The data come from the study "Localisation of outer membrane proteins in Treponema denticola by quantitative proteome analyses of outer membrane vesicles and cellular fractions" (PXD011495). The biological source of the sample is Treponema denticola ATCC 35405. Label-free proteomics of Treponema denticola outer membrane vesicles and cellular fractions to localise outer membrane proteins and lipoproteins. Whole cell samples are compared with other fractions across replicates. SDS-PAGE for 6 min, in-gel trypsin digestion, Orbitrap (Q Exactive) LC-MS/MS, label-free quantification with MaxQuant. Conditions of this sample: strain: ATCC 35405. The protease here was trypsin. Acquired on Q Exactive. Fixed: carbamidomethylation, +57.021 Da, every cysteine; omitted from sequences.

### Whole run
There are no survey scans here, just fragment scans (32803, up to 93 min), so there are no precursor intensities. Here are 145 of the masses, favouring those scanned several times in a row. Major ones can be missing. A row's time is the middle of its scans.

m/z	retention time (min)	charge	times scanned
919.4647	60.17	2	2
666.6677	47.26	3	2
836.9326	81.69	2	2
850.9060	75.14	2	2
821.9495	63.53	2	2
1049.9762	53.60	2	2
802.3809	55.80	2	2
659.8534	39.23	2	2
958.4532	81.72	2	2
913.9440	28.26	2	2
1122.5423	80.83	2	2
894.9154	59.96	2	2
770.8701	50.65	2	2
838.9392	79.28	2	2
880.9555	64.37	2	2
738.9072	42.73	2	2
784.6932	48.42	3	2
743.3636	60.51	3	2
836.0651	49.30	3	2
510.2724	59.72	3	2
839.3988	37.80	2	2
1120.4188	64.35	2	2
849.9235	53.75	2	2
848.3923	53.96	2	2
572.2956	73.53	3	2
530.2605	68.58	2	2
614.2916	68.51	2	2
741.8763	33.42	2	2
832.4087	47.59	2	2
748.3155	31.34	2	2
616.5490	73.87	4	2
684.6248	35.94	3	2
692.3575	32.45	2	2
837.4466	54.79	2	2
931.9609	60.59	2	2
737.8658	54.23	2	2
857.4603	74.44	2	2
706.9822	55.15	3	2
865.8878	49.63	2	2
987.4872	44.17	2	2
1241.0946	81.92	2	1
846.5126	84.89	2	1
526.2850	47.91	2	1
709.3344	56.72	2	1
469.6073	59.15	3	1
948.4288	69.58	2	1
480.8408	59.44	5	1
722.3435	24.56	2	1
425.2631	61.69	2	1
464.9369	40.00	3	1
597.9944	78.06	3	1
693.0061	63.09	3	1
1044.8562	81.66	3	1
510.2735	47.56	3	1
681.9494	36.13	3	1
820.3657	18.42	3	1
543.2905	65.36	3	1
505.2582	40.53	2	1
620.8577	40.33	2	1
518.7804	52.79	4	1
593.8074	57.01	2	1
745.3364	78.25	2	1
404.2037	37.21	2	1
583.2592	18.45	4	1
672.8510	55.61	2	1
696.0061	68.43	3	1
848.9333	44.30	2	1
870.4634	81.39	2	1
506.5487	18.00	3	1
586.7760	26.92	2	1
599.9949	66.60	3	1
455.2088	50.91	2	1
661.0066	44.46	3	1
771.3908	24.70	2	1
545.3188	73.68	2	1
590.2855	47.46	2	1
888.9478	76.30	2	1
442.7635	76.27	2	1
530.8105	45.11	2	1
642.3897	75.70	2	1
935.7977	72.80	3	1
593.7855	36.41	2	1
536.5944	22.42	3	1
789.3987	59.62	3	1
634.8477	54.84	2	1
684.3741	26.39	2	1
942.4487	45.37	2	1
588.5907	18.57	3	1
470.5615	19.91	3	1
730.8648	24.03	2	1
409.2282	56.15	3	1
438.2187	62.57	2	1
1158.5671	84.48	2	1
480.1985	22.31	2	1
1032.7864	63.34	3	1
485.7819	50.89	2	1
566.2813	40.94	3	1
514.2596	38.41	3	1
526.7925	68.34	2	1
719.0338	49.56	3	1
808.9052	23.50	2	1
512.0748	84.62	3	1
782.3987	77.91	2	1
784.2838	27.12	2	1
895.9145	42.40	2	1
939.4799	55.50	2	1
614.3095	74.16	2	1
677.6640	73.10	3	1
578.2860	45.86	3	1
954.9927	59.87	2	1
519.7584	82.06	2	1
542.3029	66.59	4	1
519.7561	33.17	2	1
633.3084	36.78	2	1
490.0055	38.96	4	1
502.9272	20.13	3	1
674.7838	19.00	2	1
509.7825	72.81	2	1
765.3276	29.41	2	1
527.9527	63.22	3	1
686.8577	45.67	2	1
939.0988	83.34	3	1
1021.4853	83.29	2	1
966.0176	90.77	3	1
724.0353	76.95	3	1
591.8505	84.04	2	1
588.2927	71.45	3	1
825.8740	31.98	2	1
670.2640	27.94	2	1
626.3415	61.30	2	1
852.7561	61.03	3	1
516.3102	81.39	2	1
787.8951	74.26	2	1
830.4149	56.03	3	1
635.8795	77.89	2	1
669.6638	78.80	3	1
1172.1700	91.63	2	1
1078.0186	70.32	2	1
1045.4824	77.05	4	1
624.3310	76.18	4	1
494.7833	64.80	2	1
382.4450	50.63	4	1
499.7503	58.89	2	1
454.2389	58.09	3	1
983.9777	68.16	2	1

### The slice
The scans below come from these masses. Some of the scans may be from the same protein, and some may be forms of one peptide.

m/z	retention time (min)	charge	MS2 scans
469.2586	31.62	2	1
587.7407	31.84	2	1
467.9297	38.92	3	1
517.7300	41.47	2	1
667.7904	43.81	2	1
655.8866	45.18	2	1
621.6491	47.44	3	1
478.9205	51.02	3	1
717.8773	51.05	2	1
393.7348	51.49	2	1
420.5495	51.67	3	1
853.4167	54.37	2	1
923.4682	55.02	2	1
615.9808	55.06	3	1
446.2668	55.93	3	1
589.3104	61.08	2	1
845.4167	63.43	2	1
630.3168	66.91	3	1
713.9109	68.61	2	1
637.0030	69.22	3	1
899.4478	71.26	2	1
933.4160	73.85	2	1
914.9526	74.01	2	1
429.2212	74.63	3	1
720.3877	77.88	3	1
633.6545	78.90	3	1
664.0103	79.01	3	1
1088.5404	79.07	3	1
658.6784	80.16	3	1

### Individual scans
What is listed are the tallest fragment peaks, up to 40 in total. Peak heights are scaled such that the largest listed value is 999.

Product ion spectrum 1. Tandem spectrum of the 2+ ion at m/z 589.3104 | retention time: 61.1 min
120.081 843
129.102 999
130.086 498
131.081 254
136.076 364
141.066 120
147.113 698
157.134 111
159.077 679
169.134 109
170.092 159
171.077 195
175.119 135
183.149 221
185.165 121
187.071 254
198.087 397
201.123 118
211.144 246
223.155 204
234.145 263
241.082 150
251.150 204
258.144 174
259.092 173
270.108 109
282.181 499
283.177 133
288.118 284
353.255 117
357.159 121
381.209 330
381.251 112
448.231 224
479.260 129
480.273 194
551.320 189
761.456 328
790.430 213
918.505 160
Best match: TGEEPLAVFSK
Match probability: 99%
Source protein: Small ribosomal subunit protein uS7 (rpsG, Q73NV4)
Assigned peaks: y1 at 147.11, y2 at 234.15, y3 at 381.21, y5 at 551.32, y7 at 761.46, b2 at 159.08, b3 at 288.12, y1-H2O at 129.10, y1-NH3 at 130.09, b2-H2O at 141.07, b3-H2O at 270.11, a2 at 131.08, int(PL-CO) at 183.15, int(GE) at 187.07, int(PL) at 211.14, int(EE-H2O) at 241.08, int(EE) at 259.09, int(PLA) at 282.18, int(PLAV) at 381.25, Imm-F at 120.08

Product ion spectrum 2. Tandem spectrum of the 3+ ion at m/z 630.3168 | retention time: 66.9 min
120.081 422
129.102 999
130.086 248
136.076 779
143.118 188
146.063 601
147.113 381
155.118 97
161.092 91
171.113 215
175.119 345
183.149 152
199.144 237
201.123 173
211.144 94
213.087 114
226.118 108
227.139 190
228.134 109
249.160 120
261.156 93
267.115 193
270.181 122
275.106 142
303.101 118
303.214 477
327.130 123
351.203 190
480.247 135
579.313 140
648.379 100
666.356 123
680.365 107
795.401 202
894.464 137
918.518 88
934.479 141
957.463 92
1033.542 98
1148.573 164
Best match: IGVMYLGNM[Oxidation]VEFTDKR
Match probability: 55%
Other possibilities: IGVM[Oxidation]YLGNMVEFTDKR (35%)
Source protein: Oligopeptide/dipeptide ABC transporter, ATP-binding protein (TDE_1067, Q73NT5)
Assigned peaks, taking the likeliest candidate: y1 at 175.12, y2 at 303.21, y5 at 666.36, y6 at 795.40, y7 at 894.46, b2 at 171.11, b3 at 270.18, y10-CH4SO at 1148.57, a2 at 143.12, Imm-F at 120.08, Imm-Y at 136.08

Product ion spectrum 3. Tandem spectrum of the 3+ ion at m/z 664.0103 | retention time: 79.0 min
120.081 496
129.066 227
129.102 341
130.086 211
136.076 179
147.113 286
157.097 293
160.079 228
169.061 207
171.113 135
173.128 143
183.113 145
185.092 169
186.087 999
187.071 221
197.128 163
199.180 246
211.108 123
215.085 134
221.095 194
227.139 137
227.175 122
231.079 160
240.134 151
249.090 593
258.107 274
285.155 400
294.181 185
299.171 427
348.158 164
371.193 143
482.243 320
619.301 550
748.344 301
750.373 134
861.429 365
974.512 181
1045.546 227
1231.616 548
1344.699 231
Best match: M[Oxidation]TVGQIIGEALLEHGMFK
Match probability: 99%
Source protein: Oligopeptide/dipeptide ABC transporter, ATP-binding protein (TDE_1067, Q73NT5)
Assigned peaks: y1 at 147.11, y2 at 294.18, y4 at 482.24, y5 at 619.30, y6 at 748.34, y7 at 861.43, y8 at 974.51, y9 at 1045.55, y11 at 1231.62, y12 at 1344.70, b2 at 249.09, b3 at 348.16, y1-H2O at 129.10, y1-NH3 at 130.09, b2-CH4SO at 185.09, b2-H2O at 231.08, a2 at 221.10, int(VG) at 157.10, int(GE-H2O) at 169.06, int(IG) at 171.11, int(GQ) at 186.09, int(GE) at 187.07, int(II-CO) at 199.18, int(II) at 227.18, int(GEA) at 258.11, int(VGQ) at 285.16, int(GQI) at 299.17, int(IGEA) at 371.19, Imm-F at 120.08

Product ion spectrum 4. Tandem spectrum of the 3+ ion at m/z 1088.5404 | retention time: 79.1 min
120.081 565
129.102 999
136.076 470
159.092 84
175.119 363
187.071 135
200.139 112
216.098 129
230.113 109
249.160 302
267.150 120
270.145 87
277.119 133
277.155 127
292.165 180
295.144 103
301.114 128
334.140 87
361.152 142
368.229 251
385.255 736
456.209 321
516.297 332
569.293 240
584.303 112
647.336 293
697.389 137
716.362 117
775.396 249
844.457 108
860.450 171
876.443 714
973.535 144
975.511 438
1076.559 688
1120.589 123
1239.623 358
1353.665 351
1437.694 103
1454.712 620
Best match: LYKPTAGEIFFEGENITNYTVTQMMPLR
Match probability: 99%
Source protein: Oligopeptide/dipeptide ABC transporter, ATP-binding protein (TDE_1067, Q73NT5)
Assigned peaks: y1 at 175.12, y3 at 385.26, y4 at 516.30, y5 at 647.34, y6 at 775.40, y7 at 876.44, y8 at 975.51, y9 at 1076.56, y10 at 1239.62, y11 at 1353.67, y12 at 1454.71, b2 at 277.16, b8 at 860.45, b9 at 973.54, y3-NH3 at 368.23, y12-NH3 at 1437.69, a2 at 249.16, int(GE) at 187.07, int(TN) at 216.10, int(TQ) at 230.11, int(FF-CO) at 267.15, int(PTA) at 270.15, int(FE) at 277.12, int(YK) at 292.17, int(FF) at 295.14, int(GEN) at 301.11, int(FEG) at 334.14, int(TQM) at 361.15, int(PTAGE) at 456.21, int(PTAGEI) at 569.29, Imm-F at 120.08, Imm-Y at 136.08

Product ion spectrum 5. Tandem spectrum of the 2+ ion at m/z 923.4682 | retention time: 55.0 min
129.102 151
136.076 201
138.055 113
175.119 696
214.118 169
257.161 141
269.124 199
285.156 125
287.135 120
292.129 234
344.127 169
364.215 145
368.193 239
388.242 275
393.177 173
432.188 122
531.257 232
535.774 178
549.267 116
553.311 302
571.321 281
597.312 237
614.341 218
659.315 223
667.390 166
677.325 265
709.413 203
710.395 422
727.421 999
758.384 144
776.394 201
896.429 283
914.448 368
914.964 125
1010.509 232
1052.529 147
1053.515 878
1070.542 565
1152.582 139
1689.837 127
Best match: VGGATYQVPMDIPEGRR
Match probability: 99%
Source protein: Small ribosomal subunit protein uS7 (rpsG, Q73NV4)
Assigned peaks: y1 at 175.12, y3 at 388.24, y5 at 614.34, y6 at 727.42, y9 at 1070.54, y9++ at 535.77, y15 at 1689.84, b3 at 214.12, b4 at 285.16, b6 at 549.27, b7 at 677.33, b8 at 776.39, y5-NH3 at 597.31, y6-H2O at 709.41, y6-NH3 at 710.40, y9-H2O at 1052.53, y9-NH3 at 1053.52, y10-NH3 at 1152.58, b5-H2O at 368.19, b6-H2O at 531.26, b7-H2O at 659.32, b8-H2O at 758.38, a2 at 129.10, a4 at 257.16, int(GGAT) at 287.14, int(YQ) at 292.13, int(PMD) at 344.13, int(TYQ) at 393.18, Imm-Y at 136.08

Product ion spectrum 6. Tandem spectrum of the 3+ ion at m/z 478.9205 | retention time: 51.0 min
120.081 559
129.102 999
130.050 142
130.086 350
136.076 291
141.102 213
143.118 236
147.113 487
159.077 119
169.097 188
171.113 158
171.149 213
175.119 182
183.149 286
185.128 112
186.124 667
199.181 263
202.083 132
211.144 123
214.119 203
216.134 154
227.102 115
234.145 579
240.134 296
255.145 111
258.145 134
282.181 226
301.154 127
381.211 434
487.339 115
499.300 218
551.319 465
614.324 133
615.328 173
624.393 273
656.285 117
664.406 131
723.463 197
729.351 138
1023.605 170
Compared with scan 1, this peptide measures about 257.13 Da heavier. Shared peaks include that scan's y1, y2, y3 and y5.
Best match: EKTGEEPLAVFSK
Match probability: 99%
Source protein: Small ribosomal subunit protein uS7 (rpsG, Q73NV4)
Assigned peaks: y1 at 147.11, y2 at 234.15, y3 at 381.21, y5 at 551.32, y6 at 664.41, b2 at 258.15, y1-H2O at 129.10, y1-NH3 at 130.09, y2-H2O at 216.13, b2-H2O at 240.13, b6-H2O at 656.29, int(PLA) at 282.18, Imm-F at 120.08
Likely also present: NVVVSNVVHALRK (3+), giving b2 at 214.12, y4 at 487.34, y5 at 624.39, y6 at 723.46, y9 at 1023.61

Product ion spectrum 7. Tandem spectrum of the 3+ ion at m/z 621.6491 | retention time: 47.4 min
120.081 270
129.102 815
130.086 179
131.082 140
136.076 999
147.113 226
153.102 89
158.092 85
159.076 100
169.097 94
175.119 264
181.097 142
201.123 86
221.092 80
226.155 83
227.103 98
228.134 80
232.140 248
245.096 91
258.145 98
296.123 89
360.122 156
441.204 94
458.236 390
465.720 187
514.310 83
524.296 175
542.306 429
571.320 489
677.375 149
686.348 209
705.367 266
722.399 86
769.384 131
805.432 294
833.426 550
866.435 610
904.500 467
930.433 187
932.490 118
Best match: RVGGATYQVPM[Oxidation]DIPEGR via the M+1 peak
Match probability: 98%
Source protein: Small ribosomal subunit protein uS7 (rpsG, Q73NV4)
Assigned peaks: y1 at 175.12, y2 at 232.14, y3++ at 181.10, y4 at 458.24, y5 at 571.32, y6 at 686.35, y8 at 930.43, y8++ at 465.72, b6 at 542.31, b7 at 705.37, b8 at 833.43, b9 at 932.49, y1-NH3 at 158.09, y7-CH4SO at 769.38, y8-CH4SO at 866.44, b2-NH3++ at 120.08, b6-H2O at 524.30, a6 at 514.31, a7 at 677.38, a8 at 805.43, a9 at 904.50, int(PE) at 227.10, int(QV) at 228.13, int(PM[Oxidation]) at 245.10, int(PM[Oxidation]D) at 360.12, Imm-Y at 136.08

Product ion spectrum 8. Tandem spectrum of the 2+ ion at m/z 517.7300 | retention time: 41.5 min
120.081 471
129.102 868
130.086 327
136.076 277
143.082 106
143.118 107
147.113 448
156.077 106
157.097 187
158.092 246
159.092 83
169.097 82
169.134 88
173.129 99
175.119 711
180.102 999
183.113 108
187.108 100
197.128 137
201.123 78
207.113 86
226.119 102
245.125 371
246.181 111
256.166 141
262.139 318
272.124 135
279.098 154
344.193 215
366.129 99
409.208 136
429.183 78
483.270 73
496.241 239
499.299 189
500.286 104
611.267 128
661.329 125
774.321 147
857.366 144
Best match: IM[Oxidation]YDSFDK
Match probability: 99%
Source protein: Small ribosomal subunit protein uS7 (rpsG, Q73NV4)
Assigned peaks: y1 at 147.11, y2 at 262.14, y3 at 409.21, y4 at 496.24, y5 at 611.27, y1-H2O at 129.10, y1-NH3 at 130.09, y7-CH4SO at 857.37, b2-CH4SO at 197.13, int(YDS) at 366.13, Imm-F at 120.08, Imm-Y at 136.08

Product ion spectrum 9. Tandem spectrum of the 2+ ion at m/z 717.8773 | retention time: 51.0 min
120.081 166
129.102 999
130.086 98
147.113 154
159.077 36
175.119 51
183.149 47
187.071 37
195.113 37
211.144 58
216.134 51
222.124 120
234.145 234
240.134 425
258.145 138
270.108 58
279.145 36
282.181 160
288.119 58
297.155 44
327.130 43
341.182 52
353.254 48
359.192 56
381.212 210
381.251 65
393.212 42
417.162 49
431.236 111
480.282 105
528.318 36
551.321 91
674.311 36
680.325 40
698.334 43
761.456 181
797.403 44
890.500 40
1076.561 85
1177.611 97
The same neutral mass as scan 6, at another charge and at about the same time. The peaks in common include scan 6's b2, y1, y2, y3 and y5.
Best match: EKTGEEPLAVFSK
Match probability: 99%
Source protein: Small ribosomal subunit protein uS7 (rpsG, Q73NV4)
Assigned peaks: y1 at 147.11, y2 at 234.15, y3 at 381.21, y4 at 480.28, y5 at 551.32, y7 at 761.46, y8 at 890.50, y10 at 1076.56, y11 at 1177.61, b2 at 258.15, b3 at 359.19, y1-H2O at 129.10, y1-NH3 at 130.09, y2-H2O at 216.13, b2-H2O at 240.13, b3-H2O at 341.18, int(TG) at 159.08, int(PL-CO) at 183.15, int(GE) at 187.07, int(PL) at 211.14, int(TGE-H2O) at 270.11, int(PLA) at 282.18, int(TGE) at 288.12, int(PLAV) at 381.25, int(TGEE) at 417.16, int(PLAVF) at 528.32, Imm-F at 120.08

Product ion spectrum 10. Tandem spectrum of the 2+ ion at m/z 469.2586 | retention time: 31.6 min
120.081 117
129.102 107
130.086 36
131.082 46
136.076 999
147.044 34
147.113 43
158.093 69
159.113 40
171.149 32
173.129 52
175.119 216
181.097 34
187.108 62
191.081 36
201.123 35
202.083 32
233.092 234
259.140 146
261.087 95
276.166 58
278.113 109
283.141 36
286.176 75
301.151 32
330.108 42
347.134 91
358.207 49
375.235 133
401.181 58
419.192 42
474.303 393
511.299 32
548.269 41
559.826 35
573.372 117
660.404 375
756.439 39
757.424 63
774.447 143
Best match: YNSVVVTR
Match probability: 99%
Source protein: Small ribosomal subunit protein uS7 (rpsG, Q73NV4)
Assigned peaks: y1 at 175.12, y2 at 276.17, y3 at 375.24, y4 at 474.30, y5 at 573.37, y6 at 660.40, y7 at 774.45, b2 at 278.11, y1-NH3 at 158.09, y2-NH3 at 259.14, y3-NH3 at 358.21, y7-H2O at 756.44, y7-NH3 at 757.42, b2-NH3 at 261.09, b3-H2O at 347.13, int(SV-CO) at 159.11, int(VT-CO) at 173.13, int(SV) at 187.11, int(VT) at 201.12, int(NS) at 202.08, int(NSV-H2O) at 283.14, int(SVV) at 286.18, int(NSV) at 301.15, Imm-Y at 136.08

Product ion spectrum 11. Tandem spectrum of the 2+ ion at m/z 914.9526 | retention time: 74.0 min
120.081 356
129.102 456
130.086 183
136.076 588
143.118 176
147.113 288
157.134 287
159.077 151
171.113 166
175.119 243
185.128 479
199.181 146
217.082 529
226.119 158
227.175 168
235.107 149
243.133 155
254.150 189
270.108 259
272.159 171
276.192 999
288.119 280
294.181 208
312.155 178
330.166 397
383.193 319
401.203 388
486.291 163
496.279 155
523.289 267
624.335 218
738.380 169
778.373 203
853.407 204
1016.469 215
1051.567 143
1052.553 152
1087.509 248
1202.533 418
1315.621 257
Best match: LASELIDAYN[Deamidated]NTGTAFK
Match probability: 95%
Source protein: Small ribosomal subunit protein uS7 (rpsG, Q73NV4)
Assigned peaks: y1 at 147.11, y2 at 294.18, y5 at 523.29, y6 at 624.34, y7 at 738.38, y8 at 853.41, y9 at 1016.47, y10 at 1087.51, y11 at 1202.53, y12 at 1315.62, b2 at 185.13, b3 at 272.16, b4 at 401.20, y1-H2O at 129.10, y1-NH3 at 130.09, b3-H2O at 254.15, b4-H2O at 383.19, b5-H2O at 496.28, a2 at 157.13, int(AS) at 159.08, int(LI-CO) at 199.18, int(SE) at 217.08, int(LI) at 227.18, int(AY) at 235.11, int(EL) at 243.13, int(ASE-H2O) at 270.11, int(ASE) at 288.12, int(SEL-H2O) at 312.16, int(SEL) at 330.17, Imm-F at 120.08, Imm-Y at 136.08

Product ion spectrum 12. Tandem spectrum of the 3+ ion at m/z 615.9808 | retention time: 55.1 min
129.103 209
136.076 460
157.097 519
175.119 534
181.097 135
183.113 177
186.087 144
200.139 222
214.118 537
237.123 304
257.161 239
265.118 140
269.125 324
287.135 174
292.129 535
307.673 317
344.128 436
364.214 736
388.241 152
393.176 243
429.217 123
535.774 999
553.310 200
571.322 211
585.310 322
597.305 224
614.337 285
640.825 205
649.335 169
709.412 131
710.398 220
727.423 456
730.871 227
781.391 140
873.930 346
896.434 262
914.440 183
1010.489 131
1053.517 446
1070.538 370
The same neutral mass as scan 5, in a different charge state and at about the same time. Shared peaks include scan 5's b3, y1, y3, y5, y6, y9 and y9++.
Best match: VGGATYQVPMDIPEGRR
Match probability: 99%
Source protein: Small ribosomal subunit protein uS7 (rpsG, Q73NV4)
Assigned peaks: y1 at 175.12, y3 at 388.24, y5 at 614.34, y5++ at 307.67, y6 at 727.42, y6++ at 364.21, y9 at 1070.54, y9++ at 535.77, y10++ at 585.31, y11++ at 649.34, y12++ at 730.87, y13++ at 781.39, y16++ at 873.93, b2 at 157.10, b3 at 214.12, y5-NH3 at 597.31, y6-H2O at 709.41, y6-NH3 at 710.40, y9-NH3 at 1053.52, y11-NH3++ at 640.83, a2 at 129.10, int(GGA) at 186.09, int(TY-CO) at 237.12, int(TY) at 265.12, int(GGAT) at 287.14, int(YQ) at 292.13, int(PMD) at 344.13, int(TYQ) at 393.18, Imm-Y at 136.08

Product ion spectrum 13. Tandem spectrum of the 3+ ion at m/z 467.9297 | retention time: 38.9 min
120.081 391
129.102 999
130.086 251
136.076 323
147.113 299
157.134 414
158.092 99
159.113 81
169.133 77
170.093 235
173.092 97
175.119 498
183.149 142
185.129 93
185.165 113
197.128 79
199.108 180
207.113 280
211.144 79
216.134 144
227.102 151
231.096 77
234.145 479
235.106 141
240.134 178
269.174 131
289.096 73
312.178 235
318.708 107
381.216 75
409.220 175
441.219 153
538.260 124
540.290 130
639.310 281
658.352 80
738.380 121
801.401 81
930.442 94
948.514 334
Best match: VPEKPIVTEAYR
Match probability: 99%
Source protein: Methyl-accepting chemotaxis protein (TDE_2142, Q73KS5)
Assigned peaks: y1 at 175.12, y3 at 409.22, y4 at 538.26, y5 at 639.31, y6 at 738.38, y8 at 948.51, b2 at 197.13, y1-NH3 at 158.09, a2 at 169.13, Imm-Y at 136.08

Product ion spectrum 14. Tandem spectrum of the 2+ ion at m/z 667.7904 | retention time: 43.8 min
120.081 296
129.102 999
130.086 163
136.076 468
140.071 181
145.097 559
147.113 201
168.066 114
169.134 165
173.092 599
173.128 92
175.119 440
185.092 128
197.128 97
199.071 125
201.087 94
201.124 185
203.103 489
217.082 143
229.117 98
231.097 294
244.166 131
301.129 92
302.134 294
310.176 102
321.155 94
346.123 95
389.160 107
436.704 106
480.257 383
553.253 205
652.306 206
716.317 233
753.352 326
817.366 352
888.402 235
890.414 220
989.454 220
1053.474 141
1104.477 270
Best match: VGM[Oxidation]SQLM[Oxidation]DMYK
Match probability: 15%
Other possibilities: VGMSQLM[Oxidation]DM[Oxidation]YK (10%); VGM[Oxidation]SQLMDM[Oxidation]YK (5%); something else (70%)
Source protein: Oligopeptide/dipeptide ABC transporter, ATP-binding protein (TDE_1067, Q73NT5), if the peptide is right
Assigned peaks, taking the likeliest candidate: y1 at 147.11, y2 at 310.18, y1-NH3 at 130.09, a2 at 129.10, Imm-Y at 136.08

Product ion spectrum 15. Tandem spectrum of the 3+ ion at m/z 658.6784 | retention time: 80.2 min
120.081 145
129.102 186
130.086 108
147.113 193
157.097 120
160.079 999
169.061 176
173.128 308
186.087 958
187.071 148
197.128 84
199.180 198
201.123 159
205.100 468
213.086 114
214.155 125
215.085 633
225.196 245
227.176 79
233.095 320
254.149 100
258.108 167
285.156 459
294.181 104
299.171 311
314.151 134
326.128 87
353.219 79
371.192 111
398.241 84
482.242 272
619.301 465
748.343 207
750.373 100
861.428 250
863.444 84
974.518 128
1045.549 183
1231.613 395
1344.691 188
Relative to scan 3, this peptide measures about 16.00 Da lighter. Recurring here: scan 3's y4, y5, y6, y7, y8, y9, y11 and y12. Shifted by that mass: that scan's b2 to 233.10.
Best match: MTVGQIIGEALLEHGMFK
Match probability: 99%
Source protein: Oligopeptide/dipeptide ABC transporter, ATP-binding protein (TDE_1067, Q73NT5)
Assigned peaks: y1 at 147.11, y2 at 294.18, y4 at 482.24, y5 at 619.30, y6 at 748.34, y7 at 861.43, y8 at 974.52, y9 at 1045.55, y11 at 1231.61, y12 at 1344.69, b2 at 233.10, y1-H2O at 129.10, y1-NH3 at 130.09, b2-H2O at 215.09, b3-H2O at 314.15, a2 at 205.10, int(VG) at 157.10, int(GE-H2O) at 169.06, int(TV-CO) at 173.13, int(GQ) at 186.09, int(GE) at 187.07, int(II-CO) at 199.18, int(TV) at 201.12, int(II) at 227.18, int(GEA) at 258.11, int(VGQ) at 285.16, int(GQI) at 299.17, int(HGM) at 326.13, int(IGEA) at 371.19, int(VGQI) at 398.24, Imm-F at 120.08

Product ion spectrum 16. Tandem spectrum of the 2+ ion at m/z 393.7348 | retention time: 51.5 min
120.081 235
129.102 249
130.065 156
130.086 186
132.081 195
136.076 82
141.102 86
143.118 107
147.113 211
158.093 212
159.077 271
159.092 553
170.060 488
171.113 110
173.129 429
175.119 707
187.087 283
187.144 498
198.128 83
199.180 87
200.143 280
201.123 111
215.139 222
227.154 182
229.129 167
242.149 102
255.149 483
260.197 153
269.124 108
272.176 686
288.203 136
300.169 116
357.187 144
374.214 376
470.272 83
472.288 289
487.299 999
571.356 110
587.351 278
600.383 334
Best match: WIIGAAR
Match probability: 99%
Source protein: Small ribosomal subunit protein uS7 (rpsG, Q73NV4)
Assigned peaks: y1 at 175.12, y4 at 374.21, y5 at 487.30, y6 at 600.38, b2 at 300.17, b4 at 470.27, y1-NH3 at 158.09, y2-NH3 at 229.13, y4-NH3 at 357.19, a2 at 272.18, int(IG-CO) at 143.12, int(IG) at 171.11, int(IGA) at 242.15, Imm-W at 159.09

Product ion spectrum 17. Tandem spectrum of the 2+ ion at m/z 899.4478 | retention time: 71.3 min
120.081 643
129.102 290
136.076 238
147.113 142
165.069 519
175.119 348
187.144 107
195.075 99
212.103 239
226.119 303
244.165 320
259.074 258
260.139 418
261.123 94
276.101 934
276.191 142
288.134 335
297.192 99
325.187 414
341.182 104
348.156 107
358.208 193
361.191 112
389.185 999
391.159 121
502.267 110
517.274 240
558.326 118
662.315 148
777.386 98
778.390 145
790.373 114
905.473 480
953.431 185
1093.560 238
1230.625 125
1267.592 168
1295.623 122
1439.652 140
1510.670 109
Best match: M[Oxidation]QIIFQDPYSSLNPK via the M+1 peak
Match probability: 99%
Source protein: Oligopeptide/dipeptide ABC transporter, ATP-binding protein (TDE_1067, Q73NT5)
Assigned peaks: y1 at 147.11, y2 at 244.17, y3 at 358.21, y5 at 558.33, y8 at 905.47, y11 at 1295.62, b2 at 276.10, b3 at 389.19, b4 at 502.27, y1-H2O at 129.10, y3-NH3 at 341.18, b2-CH4SO at 212.10, b2-NH3 at 259.07, b3-CH4SO at 325.19, a3 at 361.19, int(PY) at 261.12, int(PYS) at 348.16, int(FQD) at 391.16, int(PYSSLN) at 662.32, Imm-F at 120.08, Imm-Y at 136.08

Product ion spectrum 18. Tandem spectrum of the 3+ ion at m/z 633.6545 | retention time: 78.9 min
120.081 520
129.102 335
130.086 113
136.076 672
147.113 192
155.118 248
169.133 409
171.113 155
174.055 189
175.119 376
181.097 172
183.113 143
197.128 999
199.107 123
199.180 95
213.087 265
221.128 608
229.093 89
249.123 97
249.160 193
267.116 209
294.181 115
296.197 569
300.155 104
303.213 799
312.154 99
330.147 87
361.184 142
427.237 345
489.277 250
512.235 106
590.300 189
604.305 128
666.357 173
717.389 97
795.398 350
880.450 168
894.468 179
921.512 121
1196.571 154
Best match: [Delta:H(2)C(2)]-IGVMYLGNMVEFTDKR
Match probability: 90%
Source protein: Oligopeptide/dipeptide ABC transporter, ATP-binding protein (TDE_1067, Q73NT5)
Assigned peaks: y1 at 175.12, y2 at 303.21, y5 at 666.36, y6 at 795.40, y7 at 894.47, y10 at 1196.57, b2 at 197.13, b3 at 296.20, b4 at 427.24, b5 at 590.30, a2 at 169.13, int(LG) at 171.11, int(FT-CO) at 221.13, int(FT) at 249.12, Imm-F at 120.08, Imm-Y at 136.08

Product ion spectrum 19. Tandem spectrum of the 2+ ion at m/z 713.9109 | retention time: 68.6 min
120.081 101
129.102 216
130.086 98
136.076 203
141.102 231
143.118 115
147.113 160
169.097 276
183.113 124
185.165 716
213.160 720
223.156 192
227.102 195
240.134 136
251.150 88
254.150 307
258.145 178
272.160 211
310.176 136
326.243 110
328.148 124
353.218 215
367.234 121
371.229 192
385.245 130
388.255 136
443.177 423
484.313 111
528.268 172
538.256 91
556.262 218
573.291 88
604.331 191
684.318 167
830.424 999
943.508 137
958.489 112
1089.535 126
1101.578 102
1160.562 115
Best match: VLLSAIPETDLQK
Match probability: 99%
Source protein: Oligopeptide/dipeptide ABC transporter, ATP-binding protein (TDE_1067, Q73NT5)
Assigned peaks: y1 at 147.11, y3 at 388.26, y5 at 604.33, y7 at 830.42, y8 at 943.51, y10 at 1101.58, b2 at 213.16, b3 at 326.24, b5 at 484.31, y1-H2O at 129.10, y1-NH3 at 130.09, y2-NH3 at 258.15, y3-NH3 at 371.23, a2 at 185.17, int(PE) at 227.10, int(LSA-H2O) at 254.15, int(LSA) at 272.16, int(PET) at 328.15, int(LLSA) at 385.25, int(PETD) at 443.18, int(PETDL) at 556.26, int(PETDLQ) at 684.32

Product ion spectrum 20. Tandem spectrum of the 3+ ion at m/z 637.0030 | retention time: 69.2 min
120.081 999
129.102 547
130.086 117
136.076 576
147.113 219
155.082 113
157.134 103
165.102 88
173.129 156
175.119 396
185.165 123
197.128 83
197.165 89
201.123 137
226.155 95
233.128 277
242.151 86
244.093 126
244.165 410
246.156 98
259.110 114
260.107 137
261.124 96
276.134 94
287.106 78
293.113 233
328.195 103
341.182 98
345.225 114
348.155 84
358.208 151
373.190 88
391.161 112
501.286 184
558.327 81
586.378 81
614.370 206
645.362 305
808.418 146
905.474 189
Best match: KMQIIFQDPYSSLNPK
Match probability: 99%
Source protein: Oligopeptide/dipeptide ABC transporter, ATP-binding protein (TDE_1067, Q73NT5)
Assigned peaks: y1 at 147.11, y2 at 244.17, y3 at 358.21, y5 at 558.33, y6 at 645.36, y7 at 808.42, y8 at 905.47, b4 at 501.29, b5 at 614.37, y1-H2O at 129.10, y1-NH3 at 130.09, y2-H2O at 226.16, y3-NH3 at 341.18, a5 at 586.38, int(SL-CO) at 173.13, int(SL) at 201.12, int(PY-CO) at 233.13, int(QI) at 242.15, int(QD) at 244.09, int(MQ) at 260.11, int(PY) at 261.12, int(FQ) at 276.13, int(PYS) at 348.16, int(MQI) at 373.19, int(FQD) at 391.16, Imm-F at 120.08, Imm-Y at 136.08

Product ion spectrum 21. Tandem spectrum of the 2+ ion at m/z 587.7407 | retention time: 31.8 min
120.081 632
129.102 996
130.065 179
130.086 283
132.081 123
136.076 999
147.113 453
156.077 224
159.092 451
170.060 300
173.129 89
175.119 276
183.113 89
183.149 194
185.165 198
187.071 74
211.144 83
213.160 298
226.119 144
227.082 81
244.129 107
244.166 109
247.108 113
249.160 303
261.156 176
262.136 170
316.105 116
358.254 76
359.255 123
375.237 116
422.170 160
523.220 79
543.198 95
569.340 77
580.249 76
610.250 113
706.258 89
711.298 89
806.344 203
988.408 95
Best match: WGGYTSTCDK
Match probability: 90%
Source protein: Methyl-accepting chemotaxis protein (TDE_2142, Q73KS5)
Assigned peaks: y1 at 147.11, y2 at 262.14, y3 at 422.17, y4 at 523.22, y5 at 610.25, y6 at 711.30, y9 at 988.41, y1-H2O at 129.10, y1-NH3 at 130.09, y2-H2O at 244.13, Imm-Y at 136.08, Imm-W at 159.09

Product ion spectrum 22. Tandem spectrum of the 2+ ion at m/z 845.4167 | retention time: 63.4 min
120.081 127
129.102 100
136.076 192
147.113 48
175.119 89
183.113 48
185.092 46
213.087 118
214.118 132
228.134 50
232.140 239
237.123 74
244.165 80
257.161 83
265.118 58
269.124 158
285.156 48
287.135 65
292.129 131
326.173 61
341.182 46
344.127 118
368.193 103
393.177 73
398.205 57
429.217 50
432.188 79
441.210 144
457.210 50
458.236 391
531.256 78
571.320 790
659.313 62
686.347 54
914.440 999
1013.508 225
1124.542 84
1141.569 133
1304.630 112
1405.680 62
Against scan 12, the neutral mass is about 156.10 Da lighter. Shared peaks include scan 12's b3 and y1. Shifted by that mass: scan 12's y3 to 232.14 (y2 here), y5 to 458.24 (y4 here), y6 to 571.32 (y5 here), y9 to 914.44 (y8 here).
Best match: VGGATYQVPMDIPEGR
Match probability: 99%
Source protein: Small ribosomal subunit protein uS7 (rpsG, Q73NV4)
Assigned peaks: y1 at 175.12, y2 at 232.14, y4 at 458.24, y5 at 571.32, y6 at 686.35, y8 at 914.44, y9 at 1013.51, y10 at 1141.57, y11 at 1304.63, y12 at 1405.68, b3 at 214.12, b4 at 285.16, y4-NH3 at 441.21, y10-NH3 at 1124.54, b5-H2O at 368.19, b6-H2O at 531.26, b7-H2O at 659.31, a2 at 129.10, a4 at 257.16, int(QV) at 228.13, int(TY-CO) at 237.12, int(TY) at 265.12, int(GGAT) at 287.14, int(YQ) at 292.13, int(DIP) at 326.17, int(PMD) at 344.13, int(TYQ) at 393.18, int(PMDI) at 457.21, Imm-Y at 136.08

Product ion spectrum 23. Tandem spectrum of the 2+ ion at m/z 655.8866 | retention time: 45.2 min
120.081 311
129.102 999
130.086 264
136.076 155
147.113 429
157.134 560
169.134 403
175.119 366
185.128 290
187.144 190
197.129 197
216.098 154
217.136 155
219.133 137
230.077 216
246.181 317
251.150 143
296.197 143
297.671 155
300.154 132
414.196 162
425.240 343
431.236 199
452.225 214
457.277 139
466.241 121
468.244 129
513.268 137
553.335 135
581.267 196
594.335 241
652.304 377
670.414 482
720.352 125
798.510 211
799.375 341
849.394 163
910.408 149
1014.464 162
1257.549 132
Best match: ALDNVKPVVEVK
Match probability: 99%
Source protein: Small ribosomal subunit protein uS7 (rpsG, Q73NV4)
Assigned peaks: y1 at 147.11, y2 at 246.18, y6 at 670.41, y7 at 798.51, b2 at 185.13, b3 at 300.15, b4 at 414.20, b5 at 513.27, y1-H2O at 129.10, y1-NH3 at 130.09, a2 at 157.13, int(PVV) at 296.20, int(PVVE) at 425.24
Likely also present: KGGTLHLNESQFAENYR (3+), giving y1 at 175.12, y3 at 452.23, b5 at 457.28, y4 at 581.27, b6 at 594.34, y5 at 652.30, y6 at 799.38, y8 at 1014.46, y10 at 1257.55

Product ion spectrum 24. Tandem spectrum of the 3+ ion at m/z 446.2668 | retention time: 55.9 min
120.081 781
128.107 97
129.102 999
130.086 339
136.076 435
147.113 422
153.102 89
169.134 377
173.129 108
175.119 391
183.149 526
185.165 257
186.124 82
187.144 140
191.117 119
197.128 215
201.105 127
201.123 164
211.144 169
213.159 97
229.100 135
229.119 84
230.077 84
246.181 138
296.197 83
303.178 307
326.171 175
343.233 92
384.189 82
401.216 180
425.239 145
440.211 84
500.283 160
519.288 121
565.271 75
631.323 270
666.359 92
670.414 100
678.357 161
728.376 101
Relative to scan 23, the neutral mass is about 26.02 Da heavier. Shared peaks include scan 23's y1, y2 and y6. Moved by the same mass: scan 23's b2 to 211.14, b3 to 326.17, b4 to 440.21.
Best match: [Delta:H(2)C(2)]-ALDNVKPVVEVK
Match probability: 85%
Other possibilities: something else (15%)
Source protein: Small ribosomal subunit protein uS7 (rpsG, Q73NV4)
Assigned peaks: y1 at 147.11, y2 at 246.18, y6 at 670.41, b2 at 211.14, b3 at 326.17, b4 at 440.21, y1-H2O at 129.10, y1-NH3 at 130.09, a2 at 183.15, int(PVV) at 296.20, int(PVVE) at 425.24

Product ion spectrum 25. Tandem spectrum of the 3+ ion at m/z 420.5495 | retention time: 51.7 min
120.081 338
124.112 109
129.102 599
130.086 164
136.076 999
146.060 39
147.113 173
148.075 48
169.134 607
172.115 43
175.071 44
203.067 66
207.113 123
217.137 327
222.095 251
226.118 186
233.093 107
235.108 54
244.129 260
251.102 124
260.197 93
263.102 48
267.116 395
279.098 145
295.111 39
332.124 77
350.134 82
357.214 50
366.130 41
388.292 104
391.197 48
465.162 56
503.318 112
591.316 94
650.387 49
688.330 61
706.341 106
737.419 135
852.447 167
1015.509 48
Best match: IMYDSFDKIK
Match probability: 99%
Source protein: Small ribosomal subunit protein uS7 (rpsG, Q73NV4)
Assigned peaks: y1 at 147.11, y2 at 260.20, y3 at 388.29, y4 at 503.32, y5 at 650.39, y6 at 737.42, y7 at 852.45, y8 at 1015.51, y1-H2O at 129.10, y1-NH3 at 130.09, a2 at 217.14, int(DS-CO) at 175.07, int(DS) at 203.07, int(SF-CO) at 207.11, int(SF) at 235.11, int(DK) at 244.13, int(YD-CO) at 251.10, int(FD) at 263.10, int(MY-CO) at 267.12, int(YD) at 279.10, int(MY) at 295.11, int(DSF-H2O) at 332.12, int(DSF) at 350.13, int(DKI) at 357.21, int(YDS) at 366.13, int(FDK) at 391.20, int(DSFD) at 465.16, Imm-F at 120.08, Imm-Y at 136.08

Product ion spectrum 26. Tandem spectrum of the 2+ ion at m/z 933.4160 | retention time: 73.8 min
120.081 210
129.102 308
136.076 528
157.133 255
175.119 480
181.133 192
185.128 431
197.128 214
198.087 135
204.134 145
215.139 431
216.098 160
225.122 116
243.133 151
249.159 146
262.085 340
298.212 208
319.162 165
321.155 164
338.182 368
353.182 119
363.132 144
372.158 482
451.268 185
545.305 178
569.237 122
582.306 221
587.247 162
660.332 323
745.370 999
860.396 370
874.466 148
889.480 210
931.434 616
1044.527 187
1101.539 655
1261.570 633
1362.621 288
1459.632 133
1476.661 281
Best match: EIM[Oxidation]NTCGLADYMIYR
Match probability: 99%
Source protein: Oligopeptide/dipeptide ABC transporter, ATP-binding protein (TDE_1067, Q73NT5)
Assigned peaks: y1 at 175.12, y2 at 338.18, y3 at 451.27, y4 at 582.31, y5 at 745.37, y6 at 860.40, y7 at 931.43, y8 at 1044.53, y9 at 1101.54, y10 at 1261.57, y11 at 1362.62, y12 at 1476.66, b2 at 243.13, y2-NH3 at 321.16, y12-NH3 at 1459.63, b2-H2O at 225.12, b3-H2O at 372.16, b5-H2O at 587.25, a2 at 215.14, int(LA-CO) at 157.13, int(LA) at 185.13, int(NT-H2O) at 198.09, int(NT) at 216.10, int(M[Oxidation]N) at 262.09, int(M[Oxidation]NT) at 363.13, Imm-Y at 136.08

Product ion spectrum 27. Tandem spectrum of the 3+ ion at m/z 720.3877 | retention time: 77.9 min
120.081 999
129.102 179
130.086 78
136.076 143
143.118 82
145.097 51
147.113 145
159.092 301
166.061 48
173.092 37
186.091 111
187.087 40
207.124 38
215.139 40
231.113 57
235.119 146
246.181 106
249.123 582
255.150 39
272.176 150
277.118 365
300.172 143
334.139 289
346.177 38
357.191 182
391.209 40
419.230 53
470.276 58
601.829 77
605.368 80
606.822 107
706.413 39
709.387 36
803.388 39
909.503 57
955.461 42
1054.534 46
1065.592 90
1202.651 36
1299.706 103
Best match: unassigned

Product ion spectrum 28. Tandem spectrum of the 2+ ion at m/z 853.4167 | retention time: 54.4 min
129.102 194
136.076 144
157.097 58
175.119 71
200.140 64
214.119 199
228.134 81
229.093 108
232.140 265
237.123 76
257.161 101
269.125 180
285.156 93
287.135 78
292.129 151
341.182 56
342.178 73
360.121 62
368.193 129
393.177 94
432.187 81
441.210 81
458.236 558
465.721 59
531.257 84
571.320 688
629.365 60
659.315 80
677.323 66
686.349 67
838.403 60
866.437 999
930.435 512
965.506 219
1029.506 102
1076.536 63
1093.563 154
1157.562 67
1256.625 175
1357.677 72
Compared with scan 22, this peptide measures about 16.00 Da heavier. Recurring here: scan 22's b3, b4, y1, y2, y4, y5 and y6. Moved by the same mass: that scan's y8 to 930.44, y9 to 1029.51, y10 to 1157.56.
Best match: VGGATYQVPM[Oxidation]DIPEGR
Match probability: 99%
Source protein: Small ribosomal subunit protein uS7 (rpsG, Q73NV4)
Assigned peaks: y1 at 175.12, y2 at 232.14, y4 at 458.24, y5 at 571.32, y6 at 686.35, y8 at 930.44, y8++ at 465.72, y9 at 1029.51, y10 at 1157.56, b2 at 157.10, b3 at 214.12, b4 at 285.16, b7 at 677.32, y4-NH3 at 441.21, y8-CH4SO at 866.44, y9-CH4SO at 965.51, y10-CH4SO at 1093.56, y11-CH4SO at 1256.63, y12-CH4SO at 1357.68, b5-H2O at 368.19, b6-H2O at 531.26, b7-H2O at 659.32, a2 at 129.10, a4 at 257.16, int(QV-CO) at 200.14, int(QV) at 228.13, int(GGAT) at 287.14, int(YQ) at 292.13, int(PM[Oxidation]D) at 360.12, int(TYQ) at 393.18, Imm-Y at 136.08

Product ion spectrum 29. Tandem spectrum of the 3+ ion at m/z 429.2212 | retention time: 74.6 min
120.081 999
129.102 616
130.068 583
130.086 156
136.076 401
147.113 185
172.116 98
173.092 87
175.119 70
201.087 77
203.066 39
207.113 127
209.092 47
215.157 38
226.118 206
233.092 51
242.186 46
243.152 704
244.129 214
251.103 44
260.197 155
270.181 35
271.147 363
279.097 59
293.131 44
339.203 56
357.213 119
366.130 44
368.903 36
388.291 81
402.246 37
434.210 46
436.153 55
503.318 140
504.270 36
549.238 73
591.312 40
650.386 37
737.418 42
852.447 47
Relative to scan 25, this peptide measures about 26.02 Da heavier. Recurring here: scan 25's y1, y2, y3, y4, y5, y6 and y7.
Best match: [Delta:H(2)C(2)]-IMYDSFDKIK
Match probability: 85%
Other possibilities: something else (15%)
Source protein: Small ribosomal subunit protein uS7 (rpsG, Q73NV4)
Assigned peaks: y1 at 147.11, y2 at 260.20, y3 at 388.29, y4 at 503.32, y5 at 650.39, y6 at 737.42, y7 at 852.45, b2 at 271.15, b3 at 434.21, b4 at 549.24, y1-H2O at 129.10, y1-NH3 at 130.09, y2-H2O at 242.19, a2 at 243.15, int(DS) at 203.07, int(DK) at 244.13, int(YD-CO) at 251.10, int(YD) at 279.10, int(DKI) at 357.21, int(YDS) at 366.13, Imm-F at 120.08, Imm-Y at 136.08

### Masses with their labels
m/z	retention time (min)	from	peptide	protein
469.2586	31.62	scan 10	YNSVVVTR	rpsG
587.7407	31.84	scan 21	WGGYTSTCDK	Methyl-accepting chemotaxis protein (Q73KS5)
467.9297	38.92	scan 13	VPEKPIVTEAYR	Methyl-accepting chemotaxis protein (Q73KS5)
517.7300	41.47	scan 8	IM[Oxidation]YDSFDK	rpsG
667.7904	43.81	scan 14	VGM[Oxidation]SQLM[Oxidation]DMYK (only a guess)	Oligopeptide/dipeptide ABC transporter, ATP-binding protein (Q73NT5), if the peptide is right
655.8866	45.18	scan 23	ALDNVKPVVEVK	rpsG
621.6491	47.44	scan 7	RVGGATYQVPM[Oxidation]DIPEGR via the M+1 peak	rpsG
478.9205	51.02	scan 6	EKTGEEPLAVFSK	rpsG
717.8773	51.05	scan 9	EKTGEEPLAVFSK	rpsG
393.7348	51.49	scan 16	WIIGAAR	rpsG
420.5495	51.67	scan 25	IMYDSFDKIK	rpsG
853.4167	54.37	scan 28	VGGATYQVPM[Oxidation]DIPEGR	rpsG
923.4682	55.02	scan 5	VGGATYQVPMDIPEGRR	rpsG
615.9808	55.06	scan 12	VGGATYQVPMDIPEGRR	rpsG
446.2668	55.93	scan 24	[Delta:H(2)C(2)]-ALDNVKPVVEVK	rpsG
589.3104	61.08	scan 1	TGEEPLAVFSK	rpsG
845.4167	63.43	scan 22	VGGATYQVPMDIPEGR	rpsG
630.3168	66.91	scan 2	IGVMYLGNM[Oxidation]VEFTDKR (site uncertain)	Oligopeptide/dipeptide ABC transporter, ATP-binding protein (Q73NT5)
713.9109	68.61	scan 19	VLLSAIPETDLQK	Oligopeptide/dipeptide ABC transporter, ATP-binding protein (Q73NT5)
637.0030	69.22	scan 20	KMQIIFQDPYSSLNPK	Oligopeptide/dipeptide ABC transporter, ATP-binding protein (Q73NT5)
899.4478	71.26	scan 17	M[Oxidation]QIIFQDPYSSLNPK via the M+1 peak	Oligopeptide/dipeptide ABC transporter, ATP-binding protein (Q73NT5)
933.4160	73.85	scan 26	EIM[Oxidation]NTCGLADYMIYR	Oligopeptide/dipeptide ABC transporter, ATP-binding protein (Q73NT5)
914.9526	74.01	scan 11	LASELIDAYN[Deamidated]NTGTAFK	rpsG
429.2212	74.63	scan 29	[Delta:H(2)C(2)]-IMYDSFDKIK	rpsG
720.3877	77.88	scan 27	unlabelled	-
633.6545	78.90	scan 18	[Delta:H(2)C(2)]-IGVMYLGNMVEFTDKR	Oligopeptide/dipeptide ABC transporter, ATP-binding protein (Q73NT5)
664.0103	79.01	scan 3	M[Oxidation]TVGQIIGEALLEHGMFK	Oligopeptide/dipeptide ABC transporter, ATP-binding protein (Q73NT5)
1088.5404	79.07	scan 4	LYKPTAGEIFFEGENITNYTVTQMMPLR	Oligopeptide/dipeptide ABC transporter, ATP-binding protein (Q73NT5)
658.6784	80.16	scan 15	MTVGQIIGEALLEHGMFK	Oligopeptide/dipeptide ABC transporter, ATP-binding protein (Q73NT5)

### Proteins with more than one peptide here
- Scans 1, 5, 6, 7, 8, 9, 10, 11, 12, 16, 22, 23, 24, 25, 28 and 29: 11 peptides of Small ribosomal subunit protein uS7 (rpsG, Q73NV4). These scans cover residues 18-25, 42-76, 79-96, 103-109 and 120-136 of its 156 residues.
- Scans 2, 3, 4, 15, 17, 18, 19, 20 and 26: 7 peptides of Oligopeptide/dipeptide ABC transporter, ATP-binding protein (TDE_1067, Q73NT5). These scans cover residues 121-148, 150-183, 195-209, 284-299 and 312-324 of its 385 residues. Scan 14 may belong here too.
- Scans 13 and 21: 2 peptides of Methyl-accepting chemotaxis protein (TDE_2142, Q73KS5). These scans cover residues 131-140 and 160-171 of its 712 residues.